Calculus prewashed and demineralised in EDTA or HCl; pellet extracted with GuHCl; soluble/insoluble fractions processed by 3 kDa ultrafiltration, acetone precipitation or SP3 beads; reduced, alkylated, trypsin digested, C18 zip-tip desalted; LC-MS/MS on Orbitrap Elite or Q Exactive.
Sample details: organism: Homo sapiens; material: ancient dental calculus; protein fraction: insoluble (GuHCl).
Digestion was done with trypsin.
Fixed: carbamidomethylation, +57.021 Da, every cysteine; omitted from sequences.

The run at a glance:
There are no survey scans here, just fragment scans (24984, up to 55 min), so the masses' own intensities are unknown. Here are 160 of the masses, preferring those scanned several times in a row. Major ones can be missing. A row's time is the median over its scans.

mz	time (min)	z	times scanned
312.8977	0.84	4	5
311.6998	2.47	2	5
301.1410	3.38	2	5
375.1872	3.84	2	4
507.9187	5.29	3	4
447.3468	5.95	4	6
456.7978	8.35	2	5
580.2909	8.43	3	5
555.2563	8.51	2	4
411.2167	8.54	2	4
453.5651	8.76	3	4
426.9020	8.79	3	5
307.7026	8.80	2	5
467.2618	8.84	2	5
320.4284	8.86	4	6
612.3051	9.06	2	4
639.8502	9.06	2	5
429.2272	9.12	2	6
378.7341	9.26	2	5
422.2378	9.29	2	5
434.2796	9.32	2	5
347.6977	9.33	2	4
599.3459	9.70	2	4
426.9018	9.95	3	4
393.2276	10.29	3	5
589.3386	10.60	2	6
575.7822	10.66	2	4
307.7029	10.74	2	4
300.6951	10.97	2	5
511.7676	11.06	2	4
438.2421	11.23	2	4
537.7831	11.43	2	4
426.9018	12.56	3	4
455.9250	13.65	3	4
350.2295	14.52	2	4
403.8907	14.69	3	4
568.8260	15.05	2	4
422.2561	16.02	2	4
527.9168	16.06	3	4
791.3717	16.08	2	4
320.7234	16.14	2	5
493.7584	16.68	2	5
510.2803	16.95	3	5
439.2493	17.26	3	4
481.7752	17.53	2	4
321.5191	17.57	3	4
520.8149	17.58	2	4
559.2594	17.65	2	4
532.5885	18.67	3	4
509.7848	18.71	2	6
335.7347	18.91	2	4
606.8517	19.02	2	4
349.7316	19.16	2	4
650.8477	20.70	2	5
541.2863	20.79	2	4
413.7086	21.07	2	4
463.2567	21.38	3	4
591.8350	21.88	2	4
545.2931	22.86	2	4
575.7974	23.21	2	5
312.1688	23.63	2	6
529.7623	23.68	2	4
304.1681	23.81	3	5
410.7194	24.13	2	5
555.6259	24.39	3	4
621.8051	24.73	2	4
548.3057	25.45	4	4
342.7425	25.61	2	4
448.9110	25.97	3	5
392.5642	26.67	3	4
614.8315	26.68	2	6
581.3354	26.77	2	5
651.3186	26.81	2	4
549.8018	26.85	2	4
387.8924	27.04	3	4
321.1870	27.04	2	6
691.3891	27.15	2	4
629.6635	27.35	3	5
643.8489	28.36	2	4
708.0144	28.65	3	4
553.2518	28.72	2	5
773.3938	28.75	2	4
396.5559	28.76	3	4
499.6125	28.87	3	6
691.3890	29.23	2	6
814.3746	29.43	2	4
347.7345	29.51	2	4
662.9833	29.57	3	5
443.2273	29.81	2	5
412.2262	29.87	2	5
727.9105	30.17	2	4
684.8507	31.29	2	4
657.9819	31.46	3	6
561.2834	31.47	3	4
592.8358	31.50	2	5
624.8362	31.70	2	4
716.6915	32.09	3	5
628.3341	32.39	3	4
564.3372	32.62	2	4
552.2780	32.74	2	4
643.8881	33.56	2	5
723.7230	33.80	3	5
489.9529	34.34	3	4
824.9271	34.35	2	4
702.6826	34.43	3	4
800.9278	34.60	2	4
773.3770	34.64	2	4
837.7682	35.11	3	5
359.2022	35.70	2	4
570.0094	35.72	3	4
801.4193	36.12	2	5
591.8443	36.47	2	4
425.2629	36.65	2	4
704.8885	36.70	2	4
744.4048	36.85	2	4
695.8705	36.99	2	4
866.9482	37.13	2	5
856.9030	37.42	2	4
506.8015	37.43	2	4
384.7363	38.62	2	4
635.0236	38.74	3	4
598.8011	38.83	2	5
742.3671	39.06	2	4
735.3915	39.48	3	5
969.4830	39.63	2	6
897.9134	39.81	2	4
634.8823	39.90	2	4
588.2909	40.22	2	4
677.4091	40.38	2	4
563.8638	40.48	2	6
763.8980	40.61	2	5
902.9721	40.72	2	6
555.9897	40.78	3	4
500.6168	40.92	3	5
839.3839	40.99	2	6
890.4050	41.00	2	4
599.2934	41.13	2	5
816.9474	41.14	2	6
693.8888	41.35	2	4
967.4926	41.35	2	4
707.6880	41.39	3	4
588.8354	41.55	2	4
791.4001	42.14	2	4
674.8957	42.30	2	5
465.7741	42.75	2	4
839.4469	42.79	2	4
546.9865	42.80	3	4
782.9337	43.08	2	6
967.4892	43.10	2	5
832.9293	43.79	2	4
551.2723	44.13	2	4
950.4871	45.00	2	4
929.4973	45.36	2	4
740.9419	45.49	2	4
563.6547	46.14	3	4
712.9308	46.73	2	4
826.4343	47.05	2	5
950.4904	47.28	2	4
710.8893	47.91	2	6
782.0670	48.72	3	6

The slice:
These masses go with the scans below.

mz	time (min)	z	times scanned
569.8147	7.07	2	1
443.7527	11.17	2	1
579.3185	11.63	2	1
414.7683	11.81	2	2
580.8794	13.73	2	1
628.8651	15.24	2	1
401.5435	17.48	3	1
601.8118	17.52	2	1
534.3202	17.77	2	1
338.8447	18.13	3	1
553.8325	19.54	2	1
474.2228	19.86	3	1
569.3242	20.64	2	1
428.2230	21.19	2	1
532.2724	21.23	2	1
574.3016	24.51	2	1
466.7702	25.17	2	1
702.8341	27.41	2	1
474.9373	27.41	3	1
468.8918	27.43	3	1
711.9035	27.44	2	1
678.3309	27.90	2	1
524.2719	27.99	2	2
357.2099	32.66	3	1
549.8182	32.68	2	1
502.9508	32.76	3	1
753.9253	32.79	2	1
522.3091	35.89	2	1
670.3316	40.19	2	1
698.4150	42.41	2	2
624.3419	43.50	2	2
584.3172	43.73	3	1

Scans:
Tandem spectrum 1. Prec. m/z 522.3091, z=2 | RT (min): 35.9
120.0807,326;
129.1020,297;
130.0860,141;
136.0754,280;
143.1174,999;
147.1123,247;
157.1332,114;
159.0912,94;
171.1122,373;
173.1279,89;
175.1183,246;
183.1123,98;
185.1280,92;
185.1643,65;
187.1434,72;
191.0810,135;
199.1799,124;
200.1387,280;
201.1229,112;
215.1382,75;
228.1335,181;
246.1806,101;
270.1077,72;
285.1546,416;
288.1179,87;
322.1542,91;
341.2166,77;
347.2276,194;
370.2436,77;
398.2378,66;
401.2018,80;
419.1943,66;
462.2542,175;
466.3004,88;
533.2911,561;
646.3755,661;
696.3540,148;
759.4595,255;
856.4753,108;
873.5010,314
Call: GLNLLADTVK
Estimated probability: 99%
Also possible: n/a
Peak annotations:
- 147.11: y1
- 246.18: y2
- 347.23: y3
- 462.25: y4
- 533.29: y5
- 646.38: y6
- 759.46: y7
- 873.50: y8
- 171.11: b2
- 285.15: b3
- 398.24: b4
- 129.10: y1-H2O
- 130.09: y1-NH3
- 856.48: y8-NH3
- 143.12: a2
- 370.24: a4
- 157.13: internal-LA-CO
- 173.13: internal-TV-CO
- 183.11: internal-TV-H2O
- 185.13: internal-LA
- 200.14: internal-LN-CO
- 201.12: internal-TV
- 228.13: internal-LN
- 270.11: internal-ADT-H2O
- 288.12: internal-ADT
- 341.22: internal-LNL
- 401.20: internal-LADT

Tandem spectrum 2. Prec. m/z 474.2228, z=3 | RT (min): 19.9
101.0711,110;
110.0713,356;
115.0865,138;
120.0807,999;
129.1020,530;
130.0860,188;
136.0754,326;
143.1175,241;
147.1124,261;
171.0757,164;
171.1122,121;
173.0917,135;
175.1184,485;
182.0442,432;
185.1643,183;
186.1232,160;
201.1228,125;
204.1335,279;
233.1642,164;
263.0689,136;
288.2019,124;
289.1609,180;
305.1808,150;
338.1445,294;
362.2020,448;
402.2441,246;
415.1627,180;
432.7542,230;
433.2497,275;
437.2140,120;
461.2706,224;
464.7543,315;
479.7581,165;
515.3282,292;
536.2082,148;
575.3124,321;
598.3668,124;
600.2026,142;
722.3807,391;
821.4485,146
Call: DM(+15.99)AEHVFNVGTGK
Estimated probability: 99%
Also possible: n/a
Peak annotations:
- 147.11: y1
- 204.13: y2
- 305.18: y3
- 362.20: y4
- 461.27: y5
- 575.31: y6
- 722.38: y7
- 821.45: y8
- 479.76: y9(2+)
- 263.07: b2
- 600.20: b5
- 129.10: y1-H2O
- 130.09: y1-NH3
- 186.12: y2-H2O
- 173.09: y4-NH3(2+)
- 536.21: b5-CH4SO
- 338.14: internal-AEH
- 437.21: internal-AEHV
- 110.07: Imm-H
- 120.08: Imm-F

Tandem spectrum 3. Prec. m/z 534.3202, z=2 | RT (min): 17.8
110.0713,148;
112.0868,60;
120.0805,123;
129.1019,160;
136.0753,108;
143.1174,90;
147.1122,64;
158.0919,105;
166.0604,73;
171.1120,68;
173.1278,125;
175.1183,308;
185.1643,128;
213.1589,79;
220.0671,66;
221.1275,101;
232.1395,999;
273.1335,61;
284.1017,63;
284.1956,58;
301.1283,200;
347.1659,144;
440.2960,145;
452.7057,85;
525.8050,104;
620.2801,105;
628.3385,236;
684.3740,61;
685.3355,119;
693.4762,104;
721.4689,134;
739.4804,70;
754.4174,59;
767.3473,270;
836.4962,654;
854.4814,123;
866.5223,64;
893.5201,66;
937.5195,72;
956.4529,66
Call: IGIRPAIDGR
Estimated probability: 99%
Also possible: n/a
Peak annotations:
- 175.12: y1
- 232.14: y2
- 347.17: y3
- 628.34: y6
- 171.11: b2
- 284.20: b3
- 440.30: b4
- 721.47: b7
- 836.50: b8
- 893.52: b9
- 158.09: y1-NH3
- 937.52: y9-NH3
- 143.12: a2
- 693.48: a7
- 525.81: p-NH3(2+)
- 112.09: Imm-R-NH3

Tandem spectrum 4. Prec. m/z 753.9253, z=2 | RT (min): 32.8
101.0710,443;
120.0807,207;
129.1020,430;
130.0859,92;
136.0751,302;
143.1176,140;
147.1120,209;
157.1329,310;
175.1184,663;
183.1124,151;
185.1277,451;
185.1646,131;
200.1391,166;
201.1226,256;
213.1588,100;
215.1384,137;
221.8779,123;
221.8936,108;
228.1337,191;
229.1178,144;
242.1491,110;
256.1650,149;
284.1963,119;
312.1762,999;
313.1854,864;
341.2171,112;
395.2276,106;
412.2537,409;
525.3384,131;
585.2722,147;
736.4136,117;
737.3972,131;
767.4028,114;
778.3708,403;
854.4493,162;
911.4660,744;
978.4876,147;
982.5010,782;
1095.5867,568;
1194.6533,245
Call: ALQVLAGVGITGDHR
Estimated probability: 99%
Also possible: n/a
Peak annotations:
- 175.12: y1
- 312.18: y2
- 585.27: y5
- 854.45: y8
- 911.47: y9
- 982.50: y10
- 1095.59: y11
- 1194.65: y12
- 185.13: b2
- 313.19: b3
- 412.25: b4
- 525.34: b5
- 395.23: b4-NH3
- 157.13: a2
- 185.16: internal-VL-CO
- 200.14: internal-QV-CO
- 213.16: internal-VL
- 215.14: internal-IT
- 228.13: internal-QV
- 242.15: internal-LQ
- 284.20: internal-VLA
- 341.22: internal-LQV
- 101.07: Imm-Q

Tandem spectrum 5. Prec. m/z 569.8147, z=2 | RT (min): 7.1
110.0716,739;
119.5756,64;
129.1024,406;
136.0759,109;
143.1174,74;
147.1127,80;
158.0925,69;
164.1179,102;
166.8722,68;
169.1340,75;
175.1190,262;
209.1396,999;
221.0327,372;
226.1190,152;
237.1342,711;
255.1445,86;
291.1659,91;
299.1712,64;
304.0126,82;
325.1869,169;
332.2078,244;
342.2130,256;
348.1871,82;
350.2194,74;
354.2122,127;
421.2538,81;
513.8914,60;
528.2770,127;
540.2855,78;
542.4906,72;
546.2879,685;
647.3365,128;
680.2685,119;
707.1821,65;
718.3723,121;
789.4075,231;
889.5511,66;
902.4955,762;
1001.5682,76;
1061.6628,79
Call: HVIAATPTGSGK
Estimated probability: 99%
Also possible: n/a
Peak annotations:
- 147.11: y1
- 291.17: y3
- 348.19: y4
- 546.29: y6
- 647.34: y7
- 718.37: y8
- 789.41: y9
- 902.50: y10
- 1001.57: y11
- 237.13: b2
- 350.22: b3
- 421.25: b4
- 129.10: y1-H2O
- 528.28: y6-H2O
- 332.21: b3-H2O
- 209.14: a2
- 110.07: Imm-H

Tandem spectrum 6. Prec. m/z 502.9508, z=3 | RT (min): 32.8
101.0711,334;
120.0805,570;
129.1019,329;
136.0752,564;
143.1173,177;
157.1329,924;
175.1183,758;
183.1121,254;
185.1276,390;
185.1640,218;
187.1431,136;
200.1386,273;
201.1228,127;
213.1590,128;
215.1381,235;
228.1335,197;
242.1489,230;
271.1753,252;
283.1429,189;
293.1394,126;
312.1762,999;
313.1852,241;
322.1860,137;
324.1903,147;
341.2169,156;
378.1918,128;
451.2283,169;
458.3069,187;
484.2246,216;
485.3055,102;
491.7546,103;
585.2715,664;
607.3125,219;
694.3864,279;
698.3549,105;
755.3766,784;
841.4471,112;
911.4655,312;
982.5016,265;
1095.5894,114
The same neutral mass as scan 4, in a different charge state and at about the same time. Recurring here: that scan's b2, b3, y1, y2, y5, y9, y10 and y11.
Call: ALQVLAGVGITGDHR
Estimated probability: 99%
Also possible: n/a
Peak annotations:
- 175.12: y1
- 312.18: y2
- 484.22: y4
- 585.27: y5
- 293.14: y5(2+)
- 698.35: y6
- 755.38: y7
- 378.19: y7(2+)
- 911.47: y9
- 982.50: y10
- 491.75: y10(2+)
- 1095.59: y11
- 185.13: b2
- 313.19: b3
- 157.13: a2
- 185.16: internal-VL-CO
- 187.14: internal-IT-CO
- 200.14: internal-QV-CO
- 213.16: internal-VL
- 215.14: internal-IT
- 228.13: internal-QV
- 242.15: internal-LQ
- 341.22: internal-LQV
- 101.07: Imm-Q

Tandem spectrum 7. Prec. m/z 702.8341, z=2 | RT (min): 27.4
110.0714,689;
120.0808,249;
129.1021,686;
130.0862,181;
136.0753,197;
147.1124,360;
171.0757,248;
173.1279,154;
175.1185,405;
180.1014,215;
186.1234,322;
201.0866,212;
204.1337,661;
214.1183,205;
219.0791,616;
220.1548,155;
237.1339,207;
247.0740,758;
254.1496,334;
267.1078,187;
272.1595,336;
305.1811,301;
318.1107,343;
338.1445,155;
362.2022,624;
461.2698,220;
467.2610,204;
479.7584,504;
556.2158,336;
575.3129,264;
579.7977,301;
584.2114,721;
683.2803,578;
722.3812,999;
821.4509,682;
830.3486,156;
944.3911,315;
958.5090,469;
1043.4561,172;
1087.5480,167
Compared with scan 2, the neutral mass is about 15.99 Da lighter. Recurring here: scan 2's y2, y3, y4, y5, y6, y7, y8 and y9(2+). Moved by the same mass: scan 2's b2 to 247.07, b5 to 584.21.
Call: DMAEHVFNVGTGK
Estimated probability: 99%
Also possible: n/a
Peak annotations:
- 147.11: y1
- 204.13: y2
- 305.18: y3
- 362.20: y4
- 461.27: y5
- 575.31: y6
- 722.38: y7
- 821.45: y8
- 958.51: y9
- 479.76: y9(2+)
- 1087.55: y10
- 579.80: y11(2+)
- 247.07: b2
- 318.11: b3
- 584.21: b5
- 683.28: b6
- 830.35: b7
- 944.39: b8
- 1043.46: b9
- 129.10: y1-H2O
- 130.09: y1-NH3
- 186.12: y2-H2O
- 219.08: a2
- 556.22: a5
- 201.09: internal-AE
- 214.12: internal-NV
- 237.13: internal-HV
- 267.11: internal-EH
- 338.14: internal-AEH
- 110.07: Imm-H
- 120.08: Imm-F

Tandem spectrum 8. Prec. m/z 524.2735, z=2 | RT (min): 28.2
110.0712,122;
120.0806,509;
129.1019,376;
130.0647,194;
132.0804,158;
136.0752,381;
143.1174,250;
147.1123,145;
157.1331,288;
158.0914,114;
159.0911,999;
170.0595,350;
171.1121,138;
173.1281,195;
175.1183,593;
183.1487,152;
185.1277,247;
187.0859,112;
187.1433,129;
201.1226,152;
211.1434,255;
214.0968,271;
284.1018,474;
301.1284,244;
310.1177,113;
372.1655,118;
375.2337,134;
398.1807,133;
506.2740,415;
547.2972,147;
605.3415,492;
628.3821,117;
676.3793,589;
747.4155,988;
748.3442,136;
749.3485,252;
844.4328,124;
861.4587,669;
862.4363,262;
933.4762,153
Call: WNAAVMVTR
Estimated probability: 99%
Also possible: n/a
Peak annotations:
- 175.12: y1
- 375.23: y3
- 506.27: y4
- 605.34: y5
- 676.38: y6
- 747.42: y7
- 861.46: y8
- 301.13: b2
- 372.17: b3
- 158.09: y1-NH3
- 844.43: y8-NH3
- 284.10: b2-NH3
- 143.12: internal-AV-CO
- 171.11: internal-AV
- 173.13: internal-VT-CO
- 201.12: internal-VT
- 159.09: Imm-W

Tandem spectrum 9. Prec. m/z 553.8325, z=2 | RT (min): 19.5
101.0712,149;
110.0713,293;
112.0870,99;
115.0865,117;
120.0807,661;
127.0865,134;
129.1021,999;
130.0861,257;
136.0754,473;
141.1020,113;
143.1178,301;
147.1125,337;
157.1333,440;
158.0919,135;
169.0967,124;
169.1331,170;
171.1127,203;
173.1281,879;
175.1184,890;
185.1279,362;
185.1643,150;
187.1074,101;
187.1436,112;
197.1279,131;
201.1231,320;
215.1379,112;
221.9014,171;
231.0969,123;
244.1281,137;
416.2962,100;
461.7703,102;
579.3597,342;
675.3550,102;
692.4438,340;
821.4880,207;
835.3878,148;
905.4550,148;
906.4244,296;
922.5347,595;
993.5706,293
Call: IATEIYLKR
Estimated probability: 99%
Also possible: n/a
Peak annotations:
- 175.12: y1
- 416.30: y3
- 579.36: y4
- 692.44: y5
- 821.49: y6
- 922.53: y7
- 461.77: y7(2+)
- 993.57: y8
- 185.13: b2
- 158.09: y1-NH3
- 157.13: a2
- 112.09: Imm-R-NH3
- 136.08: Imm-Y

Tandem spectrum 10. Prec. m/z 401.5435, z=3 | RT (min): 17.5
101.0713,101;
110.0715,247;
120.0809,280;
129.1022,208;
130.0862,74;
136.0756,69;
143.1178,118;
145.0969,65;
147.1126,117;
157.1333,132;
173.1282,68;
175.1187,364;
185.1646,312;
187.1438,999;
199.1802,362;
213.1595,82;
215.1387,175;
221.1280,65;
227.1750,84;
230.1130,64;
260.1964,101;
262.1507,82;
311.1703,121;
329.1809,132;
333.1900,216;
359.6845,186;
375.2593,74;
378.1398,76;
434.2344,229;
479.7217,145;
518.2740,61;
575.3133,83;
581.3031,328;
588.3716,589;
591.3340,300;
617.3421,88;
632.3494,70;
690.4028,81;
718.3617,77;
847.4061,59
Call: LIEEHFTASR
Estimated probability: 99%
Also possible: n/a
Peak annotations:
- 175.12: y1
- 262.15: y2
- 333.19: y3
- 434.23: y4
- 581.30: y5
- 718.36: y6
- 359.68: y6(2+)
- 847.41: y7
- 227.18: b2
- 479.72: y8-H2O(2+)
- 199.18: a2
- 110.07: Imm-H
- 120.08: Imm-F

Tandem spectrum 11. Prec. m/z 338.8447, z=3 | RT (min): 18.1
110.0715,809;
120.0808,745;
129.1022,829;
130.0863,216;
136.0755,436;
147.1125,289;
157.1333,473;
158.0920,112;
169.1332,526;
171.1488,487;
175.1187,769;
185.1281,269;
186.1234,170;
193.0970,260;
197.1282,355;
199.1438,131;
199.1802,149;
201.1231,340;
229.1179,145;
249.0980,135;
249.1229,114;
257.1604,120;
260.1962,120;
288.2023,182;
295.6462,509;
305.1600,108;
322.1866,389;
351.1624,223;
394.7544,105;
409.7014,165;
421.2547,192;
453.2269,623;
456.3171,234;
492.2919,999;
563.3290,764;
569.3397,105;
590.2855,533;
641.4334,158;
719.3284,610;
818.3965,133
Call: PVVEHMFR
Estimated probability: 99%
Also possible: n/a
Peak annotations:
- 175.12: y1
- 322.19: y2
- 453.23: y3
- 590.29: y4
- 295.65: y4(2+)
- 719.33: y5
- 818.40: y6
- 409.70: y6(2+)
- 197.13: b2
- 158.09: y1-NH3
- 305.16: y2-NH3
- 351.16: y5-H2O(2+)
- 169.13: a2
- 171.15: internal-VV-CO
- 199.14: internal-VV
- 201.12: internal-VE-CO
- 229.12: internal-VE
- 110.07: Imm-H
- 120.08: Imm-F

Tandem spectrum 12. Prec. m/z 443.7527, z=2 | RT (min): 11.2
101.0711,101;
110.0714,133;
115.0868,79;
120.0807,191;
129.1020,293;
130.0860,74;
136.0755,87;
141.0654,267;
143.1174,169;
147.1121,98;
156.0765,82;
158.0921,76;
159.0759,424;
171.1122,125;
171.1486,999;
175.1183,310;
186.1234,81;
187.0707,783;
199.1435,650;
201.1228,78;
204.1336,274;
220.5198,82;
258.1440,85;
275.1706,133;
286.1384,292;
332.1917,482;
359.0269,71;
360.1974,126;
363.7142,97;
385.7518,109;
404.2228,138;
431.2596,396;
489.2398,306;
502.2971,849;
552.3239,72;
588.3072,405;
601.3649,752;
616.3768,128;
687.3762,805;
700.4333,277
Call: GEVVAVGAGK
Estimated probability: 99%
Also possible: n/a
Peak annotations:
- 147.11: y1
- 204.13: y2
- 275.17: y3
- 332.19: y4
- 431.26: y5
- 502.30: y6
- 601.36: y7
- 700.43: y8
- 187.07: b2
- 286.14: b3
- 129.10: y1-H2O
- 130.09: y1-NH3
- 186.12: y2-H2O
- 159.08: a2
- 258.14: a3
- 143.12: internal-VA-CO
- 171.11: internal-VA
- 171.15: internal-VV-CO
- 199.14: internal-VV

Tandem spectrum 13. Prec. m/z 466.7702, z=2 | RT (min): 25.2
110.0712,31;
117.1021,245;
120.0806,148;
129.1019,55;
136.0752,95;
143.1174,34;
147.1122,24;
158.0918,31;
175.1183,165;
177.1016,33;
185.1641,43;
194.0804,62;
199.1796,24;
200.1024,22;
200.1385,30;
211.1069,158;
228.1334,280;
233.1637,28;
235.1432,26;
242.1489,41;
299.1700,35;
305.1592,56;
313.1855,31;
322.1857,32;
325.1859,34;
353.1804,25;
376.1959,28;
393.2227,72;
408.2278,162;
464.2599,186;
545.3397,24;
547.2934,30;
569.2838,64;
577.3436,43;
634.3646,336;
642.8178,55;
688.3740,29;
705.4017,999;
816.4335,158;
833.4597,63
Call: VQAGLAAFR
Estimated probability: 99%
Also possible: n/a
Peak annotations:
- 175.12: y1
- 322.19: y2
- 393.22: y3
- 464.26: y4
- 577.34: y5
- 634.36: y6
- 705.40: y7
- 833.46: y8
- 228.13: b2
- 299.17: b3
- 158.09: y1-NH3
- 305.16: y2-NH3
- 376.20: y3-NH3
- 688.37: y7-NH3
- 816.43: y8-NH3
- 211.11: b2-NH3
- 200.14: a2
- 200.10: internal-QA
- 242.15: internal-AGL
- 313.19: internal-AGLA
- 120.08: Imm-F

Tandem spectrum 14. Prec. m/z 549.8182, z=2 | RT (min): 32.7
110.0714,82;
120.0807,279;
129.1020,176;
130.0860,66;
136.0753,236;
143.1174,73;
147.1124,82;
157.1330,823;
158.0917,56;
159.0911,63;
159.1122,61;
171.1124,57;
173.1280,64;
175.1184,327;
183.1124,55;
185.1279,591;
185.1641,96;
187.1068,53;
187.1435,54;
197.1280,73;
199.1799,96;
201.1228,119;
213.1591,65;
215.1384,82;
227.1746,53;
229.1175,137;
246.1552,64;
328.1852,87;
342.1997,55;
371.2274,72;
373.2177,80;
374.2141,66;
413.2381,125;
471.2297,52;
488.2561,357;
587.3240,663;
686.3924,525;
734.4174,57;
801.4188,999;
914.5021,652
Call: ALLDVVNQAR
Estimated probability: 99%
Also possible: n/a
Peak annotations:
- 175.12: y1
- 246.16: y2
- 374.21: y3
- 488.26: y4
- 587.32: y5
- 686.39: y6
- 801.42: y7
- 914.50: y8
- 185.13: b2
- 413.24: b4
- 158.09: y1-NH3
- 471.23: y4-NH3
- 157.13: a2
- 199.18: internal-LL-CO
- 201.12: internal-LD-CO
- 227.17: internal-LL
- 229.12: internal-LD
- 328.19: internal-LDV
- 342.20: internal-LLD

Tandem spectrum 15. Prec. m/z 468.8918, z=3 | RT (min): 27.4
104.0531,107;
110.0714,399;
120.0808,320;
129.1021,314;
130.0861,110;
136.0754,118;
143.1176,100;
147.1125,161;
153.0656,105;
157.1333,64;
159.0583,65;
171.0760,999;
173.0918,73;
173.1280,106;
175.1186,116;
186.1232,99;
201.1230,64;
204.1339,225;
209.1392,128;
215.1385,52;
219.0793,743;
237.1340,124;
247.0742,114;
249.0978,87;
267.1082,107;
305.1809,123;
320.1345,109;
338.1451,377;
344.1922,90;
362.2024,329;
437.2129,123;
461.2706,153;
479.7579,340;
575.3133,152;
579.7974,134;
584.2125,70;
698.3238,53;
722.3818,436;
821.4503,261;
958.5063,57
The same neutral mass as scan 7, at another charge and at about the same time. The peaks in common include that scan's y4, y5, y6, y7, y8, y9, y9(2+) and y11(2+).
Call: DMAEHVFNVGTGK
Estimated probability: 99%
Also possible: n/a
Peak annotations:
- 147.11: y1
- 204.13: y2
- 305.18: y3
- 362.20: y4
- 461.27: y5
- 575.31: y6
- 722.38: y7
- 821.45: y8
- 958.51: y9
- 479.76: y9(2+)
- 579.80: y11(2+)
- 247.07: b2
- 584.21: b5
- 129.10: y1-H2O
- 130.09: y1-NH3
- 186.12: y2-H2O
- 344.19: y4-H2O
- 173.09: y4-NH3(2+)
- 219.08: a2
- 209.14: internal-HV-CO
- 237.13: internal-HV
- 249.10: internal-EH-H2O
- 267.11: internal-EH
- 320.13: internal-AEH-H2O
- 338.15: internal-AEH
- 437.21: internal-AEHV
- 104.05: Imm-M
- 110.07: Imm-H
- 120.08: Imm-F

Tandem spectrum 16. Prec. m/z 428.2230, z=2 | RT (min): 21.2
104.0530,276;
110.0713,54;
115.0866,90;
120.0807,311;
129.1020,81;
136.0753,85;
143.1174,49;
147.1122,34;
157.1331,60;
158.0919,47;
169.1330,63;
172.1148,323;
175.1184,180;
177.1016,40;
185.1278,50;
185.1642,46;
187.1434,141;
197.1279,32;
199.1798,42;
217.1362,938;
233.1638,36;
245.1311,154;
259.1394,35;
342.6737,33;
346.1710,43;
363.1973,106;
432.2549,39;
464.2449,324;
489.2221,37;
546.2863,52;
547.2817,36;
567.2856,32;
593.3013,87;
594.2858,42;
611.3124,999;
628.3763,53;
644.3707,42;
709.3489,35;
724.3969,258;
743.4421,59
Call: MLFTSTR
Estimated probability: 99%
Also possible: n/a
Peak annotations:
- 175.12: y1
- 363.20: y3
- 464.24: y4
- 611.31: y5
- 724.40: y6
- 245.13: b2
- 158.09: y1-NH3
- 259.14: y2-NH3
- 346.17: y3-NH3
- 593.30: y5-H2O
- 594.29: y5-NH3
- 217.14: a2
- 104.05: Imm-M
- 120.08: Imm-F

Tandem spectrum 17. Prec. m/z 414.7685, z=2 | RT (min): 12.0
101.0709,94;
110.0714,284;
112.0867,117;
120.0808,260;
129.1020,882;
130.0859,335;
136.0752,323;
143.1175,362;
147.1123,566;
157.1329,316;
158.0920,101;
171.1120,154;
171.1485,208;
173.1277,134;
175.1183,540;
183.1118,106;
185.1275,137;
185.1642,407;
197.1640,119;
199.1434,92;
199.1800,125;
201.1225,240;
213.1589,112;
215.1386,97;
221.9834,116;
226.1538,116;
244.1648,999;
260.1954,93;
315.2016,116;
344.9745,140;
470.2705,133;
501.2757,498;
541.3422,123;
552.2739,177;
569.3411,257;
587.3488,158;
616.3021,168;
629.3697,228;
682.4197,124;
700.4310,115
Call: KIEIGIR
Estimated probability: 60%
Also possible: KLDVVVR (confidence 20%); KIQAQLK (confidence 5%)
Peak annotations (top candidate):
- 175.12: y1
- 587.35: y5
- 700.43: y6
- 541.34: b5
- 158.09: y1-NH3
- 569.34: y5-H2O
- 682.42: y6-H2O
- 112.09: Imm-R-NH3

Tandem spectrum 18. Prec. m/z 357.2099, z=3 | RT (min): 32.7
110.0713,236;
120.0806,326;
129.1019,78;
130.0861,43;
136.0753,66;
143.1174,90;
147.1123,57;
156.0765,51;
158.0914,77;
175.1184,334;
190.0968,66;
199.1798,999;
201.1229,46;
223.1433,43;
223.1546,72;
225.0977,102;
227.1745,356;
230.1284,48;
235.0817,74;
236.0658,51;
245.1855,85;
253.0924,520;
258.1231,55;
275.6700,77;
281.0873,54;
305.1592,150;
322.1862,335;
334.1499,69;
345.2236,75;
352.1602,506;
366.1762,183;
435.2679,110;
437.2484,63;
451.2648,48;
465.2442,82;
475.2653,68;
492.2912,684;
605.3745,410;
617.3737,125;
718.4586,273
Call: VDHIIGLFR
Estimated probability: 99%
Also possible: n/a
Peak annotations:
- 175.12: y1
- 322.19: y2
- 435.27: y3
- 492.29: y4
- 605.37: y5
- 718.46: y6
- 352.16: b3
- 465.24: b4
- 158.09: y1-NH3
- 305.16: y2-NH3
- 475.27: y4-NH3
- 334.15: b3-H2O
- 437.25: a4
- 199.18: internal-II-CO
- 225.10: internal-DH-CO
- 227.17: internal-II
- 253.09: internal-DH
- 366.18: internal-DHI
- 110.07: Imm-H
- 120.08: Imm-F

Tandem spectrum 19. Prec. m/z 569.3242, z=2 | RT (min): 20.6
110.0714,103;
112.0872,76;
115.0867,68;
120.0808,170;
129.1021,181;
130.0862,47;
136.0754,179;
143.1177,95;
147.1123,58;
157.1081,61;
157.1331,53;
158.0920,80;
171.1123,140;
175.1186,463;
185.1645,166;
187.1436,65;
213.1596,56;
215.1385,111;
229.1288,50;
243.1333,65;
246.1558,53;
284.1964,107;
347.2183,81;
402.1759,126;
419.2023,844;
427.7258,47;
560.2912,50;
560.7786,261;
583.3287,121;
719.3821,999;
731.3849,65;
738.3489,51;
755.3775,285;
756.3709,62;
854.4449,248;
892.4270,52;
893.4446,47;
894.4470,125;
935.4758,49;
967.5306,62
Call: VAIVGDLAHSR
Estimated probability: 99%
Also possible: n/a
Peak annotations:
- 175.12: y1
- 583.33: y5
- 755.38: y7
- 854.44: y8
- 427.73: y8(2+)
- 967.53: y9
- 171.11: b2
- 284.20: b3
- 157.11: y1-H2O
- 158.09: y1-NH3
- 738.35: y7-NH3
- 143.12: a2
- 110.07: Imm-H
- 112.09: Imm-R-NH3

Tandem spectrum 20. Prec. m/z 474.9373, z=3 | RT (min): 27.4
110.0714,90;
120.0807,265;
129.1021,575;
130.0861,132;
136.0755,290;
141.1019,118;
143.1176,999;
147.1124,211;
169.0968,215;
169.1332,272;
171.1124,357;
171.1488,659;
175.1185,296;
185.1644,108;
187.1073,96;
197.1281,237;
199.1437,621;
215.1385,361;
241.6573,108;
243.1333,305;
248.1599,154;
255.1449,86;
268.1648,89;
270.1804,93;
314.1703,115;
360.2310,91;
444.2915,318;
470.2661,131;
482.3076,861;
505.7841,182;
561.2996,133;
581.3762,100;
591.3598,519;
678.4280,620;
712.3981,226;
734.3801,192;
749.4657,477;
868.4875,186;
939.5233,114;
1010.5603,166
Call: AVLEAAGVHDVLTK
Estimated probability: 99%
Also possible: n/a
Peak annotations:
- 147.11: y1
- 248.16: y2
- 712.40: y6
- 868.49: y8
- 939.52: y9
- 470.27: y9(2+)
- 1010.56: y10
- 505.78: y10(2+)
- 171.11: b2
- 129.10: y1-H2O
- 130.09: y1-NH3
- 561.30: y11-H2O(2+)
- 143.12: a2
- 314.17: internal-LEA
- 110.07: Imm-H

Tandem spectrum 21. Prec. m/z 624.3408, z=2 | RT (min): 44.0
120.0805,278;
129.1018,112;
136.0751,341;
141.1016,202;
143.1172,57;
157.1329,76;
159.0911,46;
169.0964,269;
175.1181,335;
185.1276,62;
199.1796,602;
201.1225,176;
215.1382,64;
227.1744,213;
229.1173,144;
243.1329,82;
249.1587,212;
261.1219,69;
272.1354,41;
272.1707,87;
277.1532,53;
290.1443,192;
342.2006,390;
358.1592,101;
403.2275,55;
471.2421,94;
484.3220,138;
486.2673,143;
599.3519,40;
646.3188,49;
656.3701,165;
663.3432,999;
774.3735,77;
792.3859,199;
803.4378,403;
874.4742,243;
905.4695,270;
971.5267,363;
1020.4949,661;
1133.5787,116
Call: ILDLEPYLDR at M+1
Estimated probability: 99%
Also possible: n/a
Peak annotations:
- 175.12: y1
- 290.14: y2
- 403.23: y3
- 663.34: y5
- 792.39: y6
- 905.47: y7
- 1020.49: y8
- 1133.58: y9
- 227.17: b2
- 342.20: b3
- 272.14: y2-H2O
- 646.32: y5-NH3
- 774.37: y6-H2O
- 199.18: a2
- 201.12: internal-LD-CO
- 215.14: internal-LE-CO
- 229.12: internal-LD
- 243.13: internal-LE
- 249.16: internal-YL-CO
- 261.12: internal-PY
- 277.15: internal-YL
- 358.16: internal-DLE
- 471.24: internal-LDLE
- 136.08: Imm-Y

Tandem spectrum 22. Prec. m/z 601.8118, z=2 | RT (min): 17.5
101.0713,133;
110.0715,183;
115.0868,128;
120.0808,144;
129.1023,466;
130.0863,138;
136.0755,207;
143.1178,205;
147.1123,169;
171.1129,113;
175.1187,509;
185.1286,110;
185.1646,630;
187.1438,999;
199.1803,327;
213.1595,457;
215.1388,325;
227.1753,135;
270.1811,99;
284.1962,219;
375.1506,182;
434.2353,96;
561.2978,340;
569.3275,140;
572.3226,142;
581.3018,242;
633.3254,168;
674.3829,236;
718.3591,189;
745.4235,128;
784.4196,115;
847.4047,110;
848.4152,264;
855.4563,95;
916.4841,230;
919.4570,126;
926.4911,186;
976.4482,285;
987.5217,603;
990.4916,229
The same neutral mass as scan 10, in a different charge state and at about the same time. Shared peaks include scan 10's b2, y1, y4, y5, y6 and y7.
Call: LIEEHFTASR
Estimated probability: 99%
Also possible: n/a
Peak annotations:
- 175.12: y1
- 434.24: y4
- 581.30: y5
- 718.36: y6
- 847.40: y7
- 976.45: y8
- 227.18: b2
- 199.18: a2
- 110.07: Imm-H
- 120.08: Imm-F

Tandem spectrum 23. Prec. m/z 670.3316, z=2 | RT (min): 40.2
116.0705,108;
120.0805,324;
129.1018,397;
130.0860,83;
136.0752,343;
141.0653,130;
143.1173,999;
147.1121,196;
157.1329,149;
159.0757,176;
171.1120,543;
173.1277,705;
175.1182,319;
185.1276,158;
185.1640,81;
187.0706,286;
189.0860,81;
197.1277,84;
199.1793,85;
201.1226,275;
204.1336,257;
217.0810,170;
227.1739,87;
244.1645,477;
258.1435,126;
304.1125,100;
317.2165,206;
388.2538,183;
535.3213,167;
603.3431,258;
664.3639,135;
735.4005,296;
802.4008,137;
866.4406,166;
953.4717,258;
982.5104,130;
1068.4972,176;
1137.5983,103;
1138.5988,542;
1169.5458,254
Call: AVTDSMAEFALGK
Estimated probability: 99%
Also possible: n/a
Peak annotations:
- 147.11: y1
- 204.13: y2
- 317.22: y3
- 388.25: y4
- 535.32: y5
- 664.36: y6
- 735.40: y7
- 866.44: y8
- 953.47: y9
- 1068.50: y10
- 1169.55: y11
- 171.11: b2
- 129.10: y1-H2O
- 130.09: y1-NH3
- 143.12: a2
- 244.16: a3
- 157.13: internal-AL-CO
- 173.13: internal-VT-CO
- 185.13: internal-AL
- 189.09: internal-TD-CO
- 201.12: internal-VT
- 217.08: internal-TD
- 304.11: internal-TDS
- 120.08: Imm-F

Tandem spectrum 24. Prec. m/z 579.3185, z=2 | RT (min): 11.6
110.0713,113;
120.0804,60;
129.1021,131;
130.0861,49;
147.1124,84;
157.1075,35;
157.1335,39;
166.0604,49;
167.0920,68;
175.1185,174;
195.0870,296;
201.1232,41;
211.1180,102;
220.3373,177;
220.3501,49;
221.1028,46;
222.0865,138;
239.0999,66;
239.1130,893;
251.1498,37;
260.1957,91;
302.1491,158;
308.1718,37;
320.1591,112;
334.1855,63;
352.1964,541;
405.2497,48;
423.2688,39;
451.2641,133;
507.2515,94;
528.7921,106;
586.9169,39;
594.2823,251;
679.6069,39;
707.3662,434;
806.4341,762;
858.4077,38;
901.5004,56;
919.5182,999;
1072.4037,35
Call: THLVLSGSTSR
Estimated probability: 99%
Also possible: n/a
Peak annotations:
- 175.12: y1
- 507.25: y5
- 594.28: y6
- 707.37: y7
- 806.43: y8
- 919.52: y9
- 528.79: y10(2+)
- 239.11: b2
- 352.20: b3
- 451.26: b4
- 157.11: y1-H2O
- 901.50: y9-H2O
- 221.10: b2-H2O
- 334.19: b3-H2O
- 211.12: a2
- 423.27: a4
- 201.12: internal-LS
- 251.15: internal-HL
- 110.07: Imm-H

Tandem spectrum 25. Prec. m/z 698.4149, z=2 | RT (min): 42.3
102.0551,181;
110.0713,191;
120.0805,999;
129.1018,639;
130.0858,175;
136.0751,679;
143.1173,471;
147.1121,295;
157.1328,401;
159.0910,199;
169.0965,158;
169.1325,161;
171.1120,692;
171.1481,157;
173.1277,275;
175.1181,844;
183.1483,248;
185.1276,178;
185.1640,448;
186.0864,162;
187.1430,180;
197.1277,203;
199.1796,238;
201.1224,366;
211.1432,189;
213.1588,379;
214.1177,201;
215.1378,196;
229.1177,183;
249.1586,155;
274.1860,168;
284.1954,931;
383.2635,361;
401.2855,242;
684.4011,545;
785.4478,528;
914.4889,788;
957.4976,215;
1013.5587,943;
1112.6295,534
Call: no confident match

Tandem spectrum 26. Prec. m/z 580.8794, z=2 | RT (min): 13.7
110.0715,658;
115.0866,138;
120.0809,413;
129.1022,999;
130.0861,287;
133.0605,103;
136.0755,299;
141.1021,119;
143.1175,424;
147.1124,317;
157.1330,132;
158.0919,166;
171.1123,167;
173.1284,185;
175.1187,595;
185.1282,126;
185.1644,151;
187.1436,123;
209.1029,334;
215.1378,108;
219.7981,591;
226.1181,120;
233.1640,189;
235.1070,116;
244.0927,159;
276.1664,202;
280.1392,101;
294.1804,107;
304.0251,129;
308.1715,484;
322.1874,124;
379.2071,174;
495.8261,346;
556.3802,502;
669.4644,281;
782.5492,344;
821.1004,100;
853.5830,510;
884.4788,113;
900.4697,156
Call: VAHAILPIK(+14.02)GK
Estimated probability: 85%
Also possible: n/a
Peak annotations:
- 147.11: y1
- 556.38: y5
- 669.46: y6
- 782.55: y7
- 853.58: y8
- 495.83: y9(2+)
- 171.11: b2
- 308.17: b3
- 379.21: b4
- 129.10: y1-H2O
- 130.09: y1-NH3
- 143.12: a2
- 157.13: internal-AI-CO
- 185.13: internal-AI
- 209.10: internal-AH
- 280.14: internal-AHA
- 322.19: internal-HAI
- 110.07: Imm-H

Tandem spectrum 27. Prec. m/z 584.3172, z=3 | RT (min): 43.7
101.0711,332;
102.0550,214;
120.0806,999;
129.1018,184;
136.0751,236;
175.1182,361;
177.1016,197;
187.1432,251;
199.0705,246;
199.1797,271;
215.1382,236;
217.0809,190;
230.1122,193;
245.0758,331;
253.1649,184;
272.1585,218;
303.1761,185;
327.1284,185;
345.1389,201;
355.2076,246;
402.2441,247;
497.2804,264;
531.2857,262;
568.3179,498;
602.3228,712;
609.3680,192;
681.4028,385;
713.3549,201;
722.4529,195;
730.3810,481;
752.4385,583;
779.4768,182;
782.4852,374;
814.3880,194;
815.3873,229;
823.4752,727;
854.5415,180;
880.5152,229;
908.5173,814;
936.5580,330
Call: EDLIDTQLAALAAAHAK
Estimated probability: 99%
Also possible: n/a
Peak annotations:
- 355.21: y3
- 497.28: y5
- 568.32: y6
- 681.40: y7
- 752.44: y8
- 823.48: y9
- 936.56: y10
- 245.08: b2
- 129.10: y1-H2O
- 102.06: a1
- 217.08: a2
- 327.13: internal-DTQ-H2O
- 345.14: internal-DTQ
- 101.07: Imm-Q

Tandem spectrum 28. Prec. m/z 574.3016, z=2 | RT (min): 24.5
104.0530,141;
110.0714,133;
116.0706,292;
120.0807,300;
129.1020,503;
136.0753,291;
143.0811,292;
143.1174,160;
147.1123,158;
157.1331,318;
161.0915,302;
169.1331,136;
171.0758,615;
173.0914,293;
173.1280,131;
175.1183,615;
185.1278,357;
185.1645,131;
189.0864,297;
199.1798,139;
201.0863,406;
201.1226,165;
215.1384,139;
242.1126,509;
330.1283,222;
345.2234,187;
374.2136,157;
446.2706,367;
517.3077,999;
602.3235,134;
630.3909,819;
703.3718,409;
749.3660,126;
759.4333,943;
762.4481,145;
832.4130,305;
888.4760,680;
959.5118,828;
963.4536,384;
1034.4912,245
Call: STAEEIATAVR
Estimated probability: 99%
Also possible: n/a
Peak annotations:
- 175.12: y1
- 345.22: y3
- 446.27: y4
- 517.31: y5
- 630.39: y6
- 759.43: y7
- 888.48: y8
- 959.51: y9
- 189.09: b2
- 171.08: b2-H2O
- 242.11: b3-H2O
- 161.09: a2
- 157.13: internal-IA-CO
- 173.09: internal-TA
- 185.13: internal-IA
- 201.09: internal-AE
- 330.13: internal-AEE

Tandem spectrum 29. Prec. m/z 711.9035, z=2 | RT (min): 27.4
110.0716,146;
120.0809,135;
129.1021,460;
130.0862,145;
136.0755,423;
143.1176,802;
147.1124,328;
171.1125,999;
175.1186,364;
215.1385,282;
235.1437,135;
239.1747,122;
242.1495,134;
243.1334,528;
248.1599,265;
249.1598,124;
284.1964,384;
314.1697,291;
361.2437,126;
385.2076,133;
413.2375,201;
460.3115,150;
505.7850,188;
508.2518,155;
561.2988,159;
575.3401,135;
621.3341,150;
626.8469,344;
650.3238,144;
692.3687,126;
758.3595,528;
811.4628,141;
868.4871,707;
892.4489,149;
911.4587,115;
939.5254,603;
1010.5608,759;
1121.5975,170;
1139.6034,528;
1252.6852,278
The same neutral mass as scan 20, at another charge and at about the same time. The peaks in common include that scan's b2, y1, y2, y8, y9, y10 and y10(2+).
Call: AVLEAAGVHDVLTK
Estimated probability: 99%
Also possible: n/a
Peak annotations:
- 147.11: y1
- 248.16: y2
- 361.24: y3
- 460.31: y4
- 575.34: y5
- 811.46: y7
- 868.49: y8
- 939.53: y9
- 1010.56: y10
- 505.79: y10(2+)
- 1139.60: y11
- 1252.69: y12
- 626.85: y12(2+)
- 171.11: b2
- 284.20: b3
- 413.24: b4
- 129.10: y1-H2O
- 130.09: y1-NH3
- 1121.60: y11-H2O
- 561.30: y11-H2O(2+)
- 143.12: a2
- 215.14: internal-LT
- 243.13: internal-LE
- 314.17: internal-LEA
- 385.21: internal-LEAA
- 110.07: Imm-H

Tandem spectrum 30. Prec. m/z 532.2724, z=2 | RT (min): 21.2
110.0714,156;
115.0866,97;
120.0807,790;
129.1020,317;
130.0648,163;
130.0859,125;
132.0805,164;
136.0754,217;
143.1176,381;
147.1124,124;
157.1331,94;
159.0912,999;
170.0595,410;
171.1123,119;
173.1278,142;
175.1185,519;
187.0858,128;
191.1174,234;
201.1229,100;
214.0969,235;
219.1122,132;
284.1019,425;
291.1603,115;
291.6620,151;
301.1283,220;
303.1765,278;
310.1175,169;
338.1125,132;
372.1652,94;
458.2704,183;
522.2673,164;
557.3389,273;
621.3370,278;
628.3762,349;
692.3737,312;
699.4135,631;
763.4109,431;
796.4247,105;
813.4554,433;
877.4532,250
Against scan 8, the neutral mass is about 16.00 Da heavier. The peaks in common include that scan's b2, b3 and y1. Shifted by that mass: scan 8's y4 to 522.27, y5 to 621.34, y6 to 692.37, y7 to 763.41, y8 to 877.45.
Call: WNAAVM(+15.99)VTR
Estimated probability: 99%
Also possible: n/a
Peak annotations:
- 175.12: y1
- 522.27: y4
- 621.34: y5
- 692.37: y6
- 763.41: y7
- 877.45: y8
- 301.13: b2
- 372.17: b3
- 458.27: y4-CH4SO
- 557.34: y5-CH4SO
- 628.38: y6-CH4SO
- 699.41: y7-CH4SO
- 813.46: y8-CH4SO
- 284.10: b2-NH3
- 159.09: Imm-W

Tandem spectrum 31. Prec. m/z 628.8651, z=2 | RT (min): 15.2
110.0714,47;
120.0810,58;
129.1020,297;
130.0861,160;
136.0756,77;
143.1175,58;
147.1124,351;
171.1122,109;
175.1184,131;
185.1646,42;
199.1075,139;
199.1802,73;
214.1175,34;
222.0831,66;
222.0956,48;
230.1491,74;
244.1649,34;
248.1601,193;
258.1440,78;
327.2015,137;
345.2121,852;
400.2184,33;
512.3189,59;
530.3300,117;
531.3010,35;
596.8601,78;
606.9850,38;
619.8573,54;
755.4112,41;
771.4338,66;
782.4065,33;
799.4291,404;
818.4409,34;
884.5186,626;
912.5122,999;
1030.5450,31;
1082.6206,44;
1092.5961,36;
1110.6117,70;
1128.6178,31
Call: LIERN(+0.98)TAIPTK
Estimated probability: 90%
Also possible: n/a
Peak annotations:
- 147.11: y1
- 248.16: y2
- 345.21: y3
- 1030.55: y9
- 512.32: b4
- 799.43: b7
- 400.22: b7(2+)
- 912.51: b8
- 1110.61: b10
- 129.10: y1-H2O
- 130.09: y1-NH3
- 230.15: y2-H2O
- 327.20: y3-H2O
- 782.41: b7-NH3
- 1092.60: b10-H2O
- 199.18: a2
- 771.43: a7
- 884.52: a8
- 1082.62: a10
- 619.86: p-H2O(2+)
- 171.11: internal-PT-CO
- 199.11: internal-PT

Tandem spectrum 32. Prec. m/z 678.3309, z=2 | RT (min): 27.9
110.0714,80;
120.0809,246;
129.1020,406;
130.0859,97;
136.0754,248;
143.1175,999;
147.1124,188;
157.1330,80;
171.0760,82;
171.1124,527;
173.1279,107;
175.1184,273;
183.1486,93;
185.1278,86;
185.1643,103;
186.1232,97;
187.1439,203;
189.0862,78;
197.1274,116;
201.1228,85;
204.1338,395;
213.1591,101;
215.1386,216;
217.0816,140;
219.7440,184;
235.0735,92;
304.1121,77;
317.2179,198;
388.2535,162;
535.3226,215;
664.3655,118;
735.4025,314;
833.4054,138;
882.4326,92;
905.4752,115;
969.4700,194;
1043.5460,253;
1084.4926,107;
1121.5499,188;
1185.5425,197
Relative to scan 23, the neutral mass is about 16.00 Da heavier. The peaks in common include that scan's b2, y1, y2, y3, y4, y5, y6 and y7. Shifted by that mass: scan 23's y8 to 882.43, y9 to 969.47, y10 to 1084.49, y11 to 1185.54.
Call: AVTDSM(+15.99)AEFALGK
Estimated probability: 99%
Also possible: n/a
Peak annotations:
- 147.11: y1
- 204.13: y2
- 317.22: y3
- 388.25: y4
- 535.32: y5
- 664.37: y6
- 735.40: y7
- 882.43: y8
- 969.47: y9
- 1084.49: y10
- 1185.54: y11
- 171.11: b2
- 129.10: y1-H2O
- 130.09: y1-NH3
- 186.12: y2-H2O
- 905.48: y9-CH4SO
- 1121.55: y11-CH4SO
- 143.12: a2
- 157.13: internal-AL-CO
- 173.13: internal-VT-CO
- 185.13: internal-AL
- 189.09: internal-TD-CO
- 201.12: internal-VT
- 217.08: internal-TD
- 235.07: internal-SM(+15.99)
- 304.11: internal-TDS
- 120.08: Imm-F

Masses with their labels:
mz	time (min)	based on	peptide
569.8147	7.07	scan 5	HVIAATPTGSGK
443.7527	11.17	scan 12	GEVVAVGAGK
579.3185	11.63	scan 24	THLVLSGSTSR
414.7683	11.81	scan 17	KIEIGIR (uncertain)
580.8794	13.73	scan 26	VAHAILPIK(+14.02)GK
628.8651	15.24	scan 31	LIERN(+0.98)TAIPTK
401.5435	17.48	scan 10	LIEEHFTASR
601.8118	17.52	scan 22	LIEEHFTASR
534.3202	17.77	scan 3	IGIRPAIDGR
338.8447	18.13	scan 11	PVVEHMFR
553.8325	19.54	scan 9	IATEIYLKR
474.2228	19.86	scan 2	DM(+15.99)AEHVFNVGTGK
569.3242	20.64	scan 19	VAIVGDLAHSR
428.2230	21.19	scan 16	MLFTSTR
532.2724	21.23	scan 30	WNAAVM(+15.99)VTR
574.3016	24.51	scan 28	STAEEIATAVR
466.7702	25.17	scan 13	VQAGLAAFR
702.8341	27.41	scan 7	DMAEHVFNVGTGK
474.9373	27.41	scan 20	AVLEAAGVHDVLTK
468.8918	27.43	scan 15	DMAEHVFNVGTGK
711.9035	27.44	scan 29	AVLEAAGVHDVLTK
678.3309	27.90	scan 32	AVTDSM(+15.99)AEFALGK
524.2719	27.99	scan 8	WNAAVMVTR
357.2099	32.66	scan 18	VDHIIGLFR
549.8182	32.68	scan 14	ALLDVVNQAR
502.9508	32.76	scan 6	ALQVLAGVGITGDHR
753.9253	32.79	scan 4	ALQVLAGVGITGDHR
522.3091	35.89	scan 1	GLNLLADTVK
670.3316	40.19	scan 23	AVTDSMAEFALGK
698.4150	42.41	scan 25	unassigned
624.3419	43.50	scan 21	ILDLEPYLDR at M+1
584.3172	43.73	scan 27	EDLIDTQLAALAAAHAK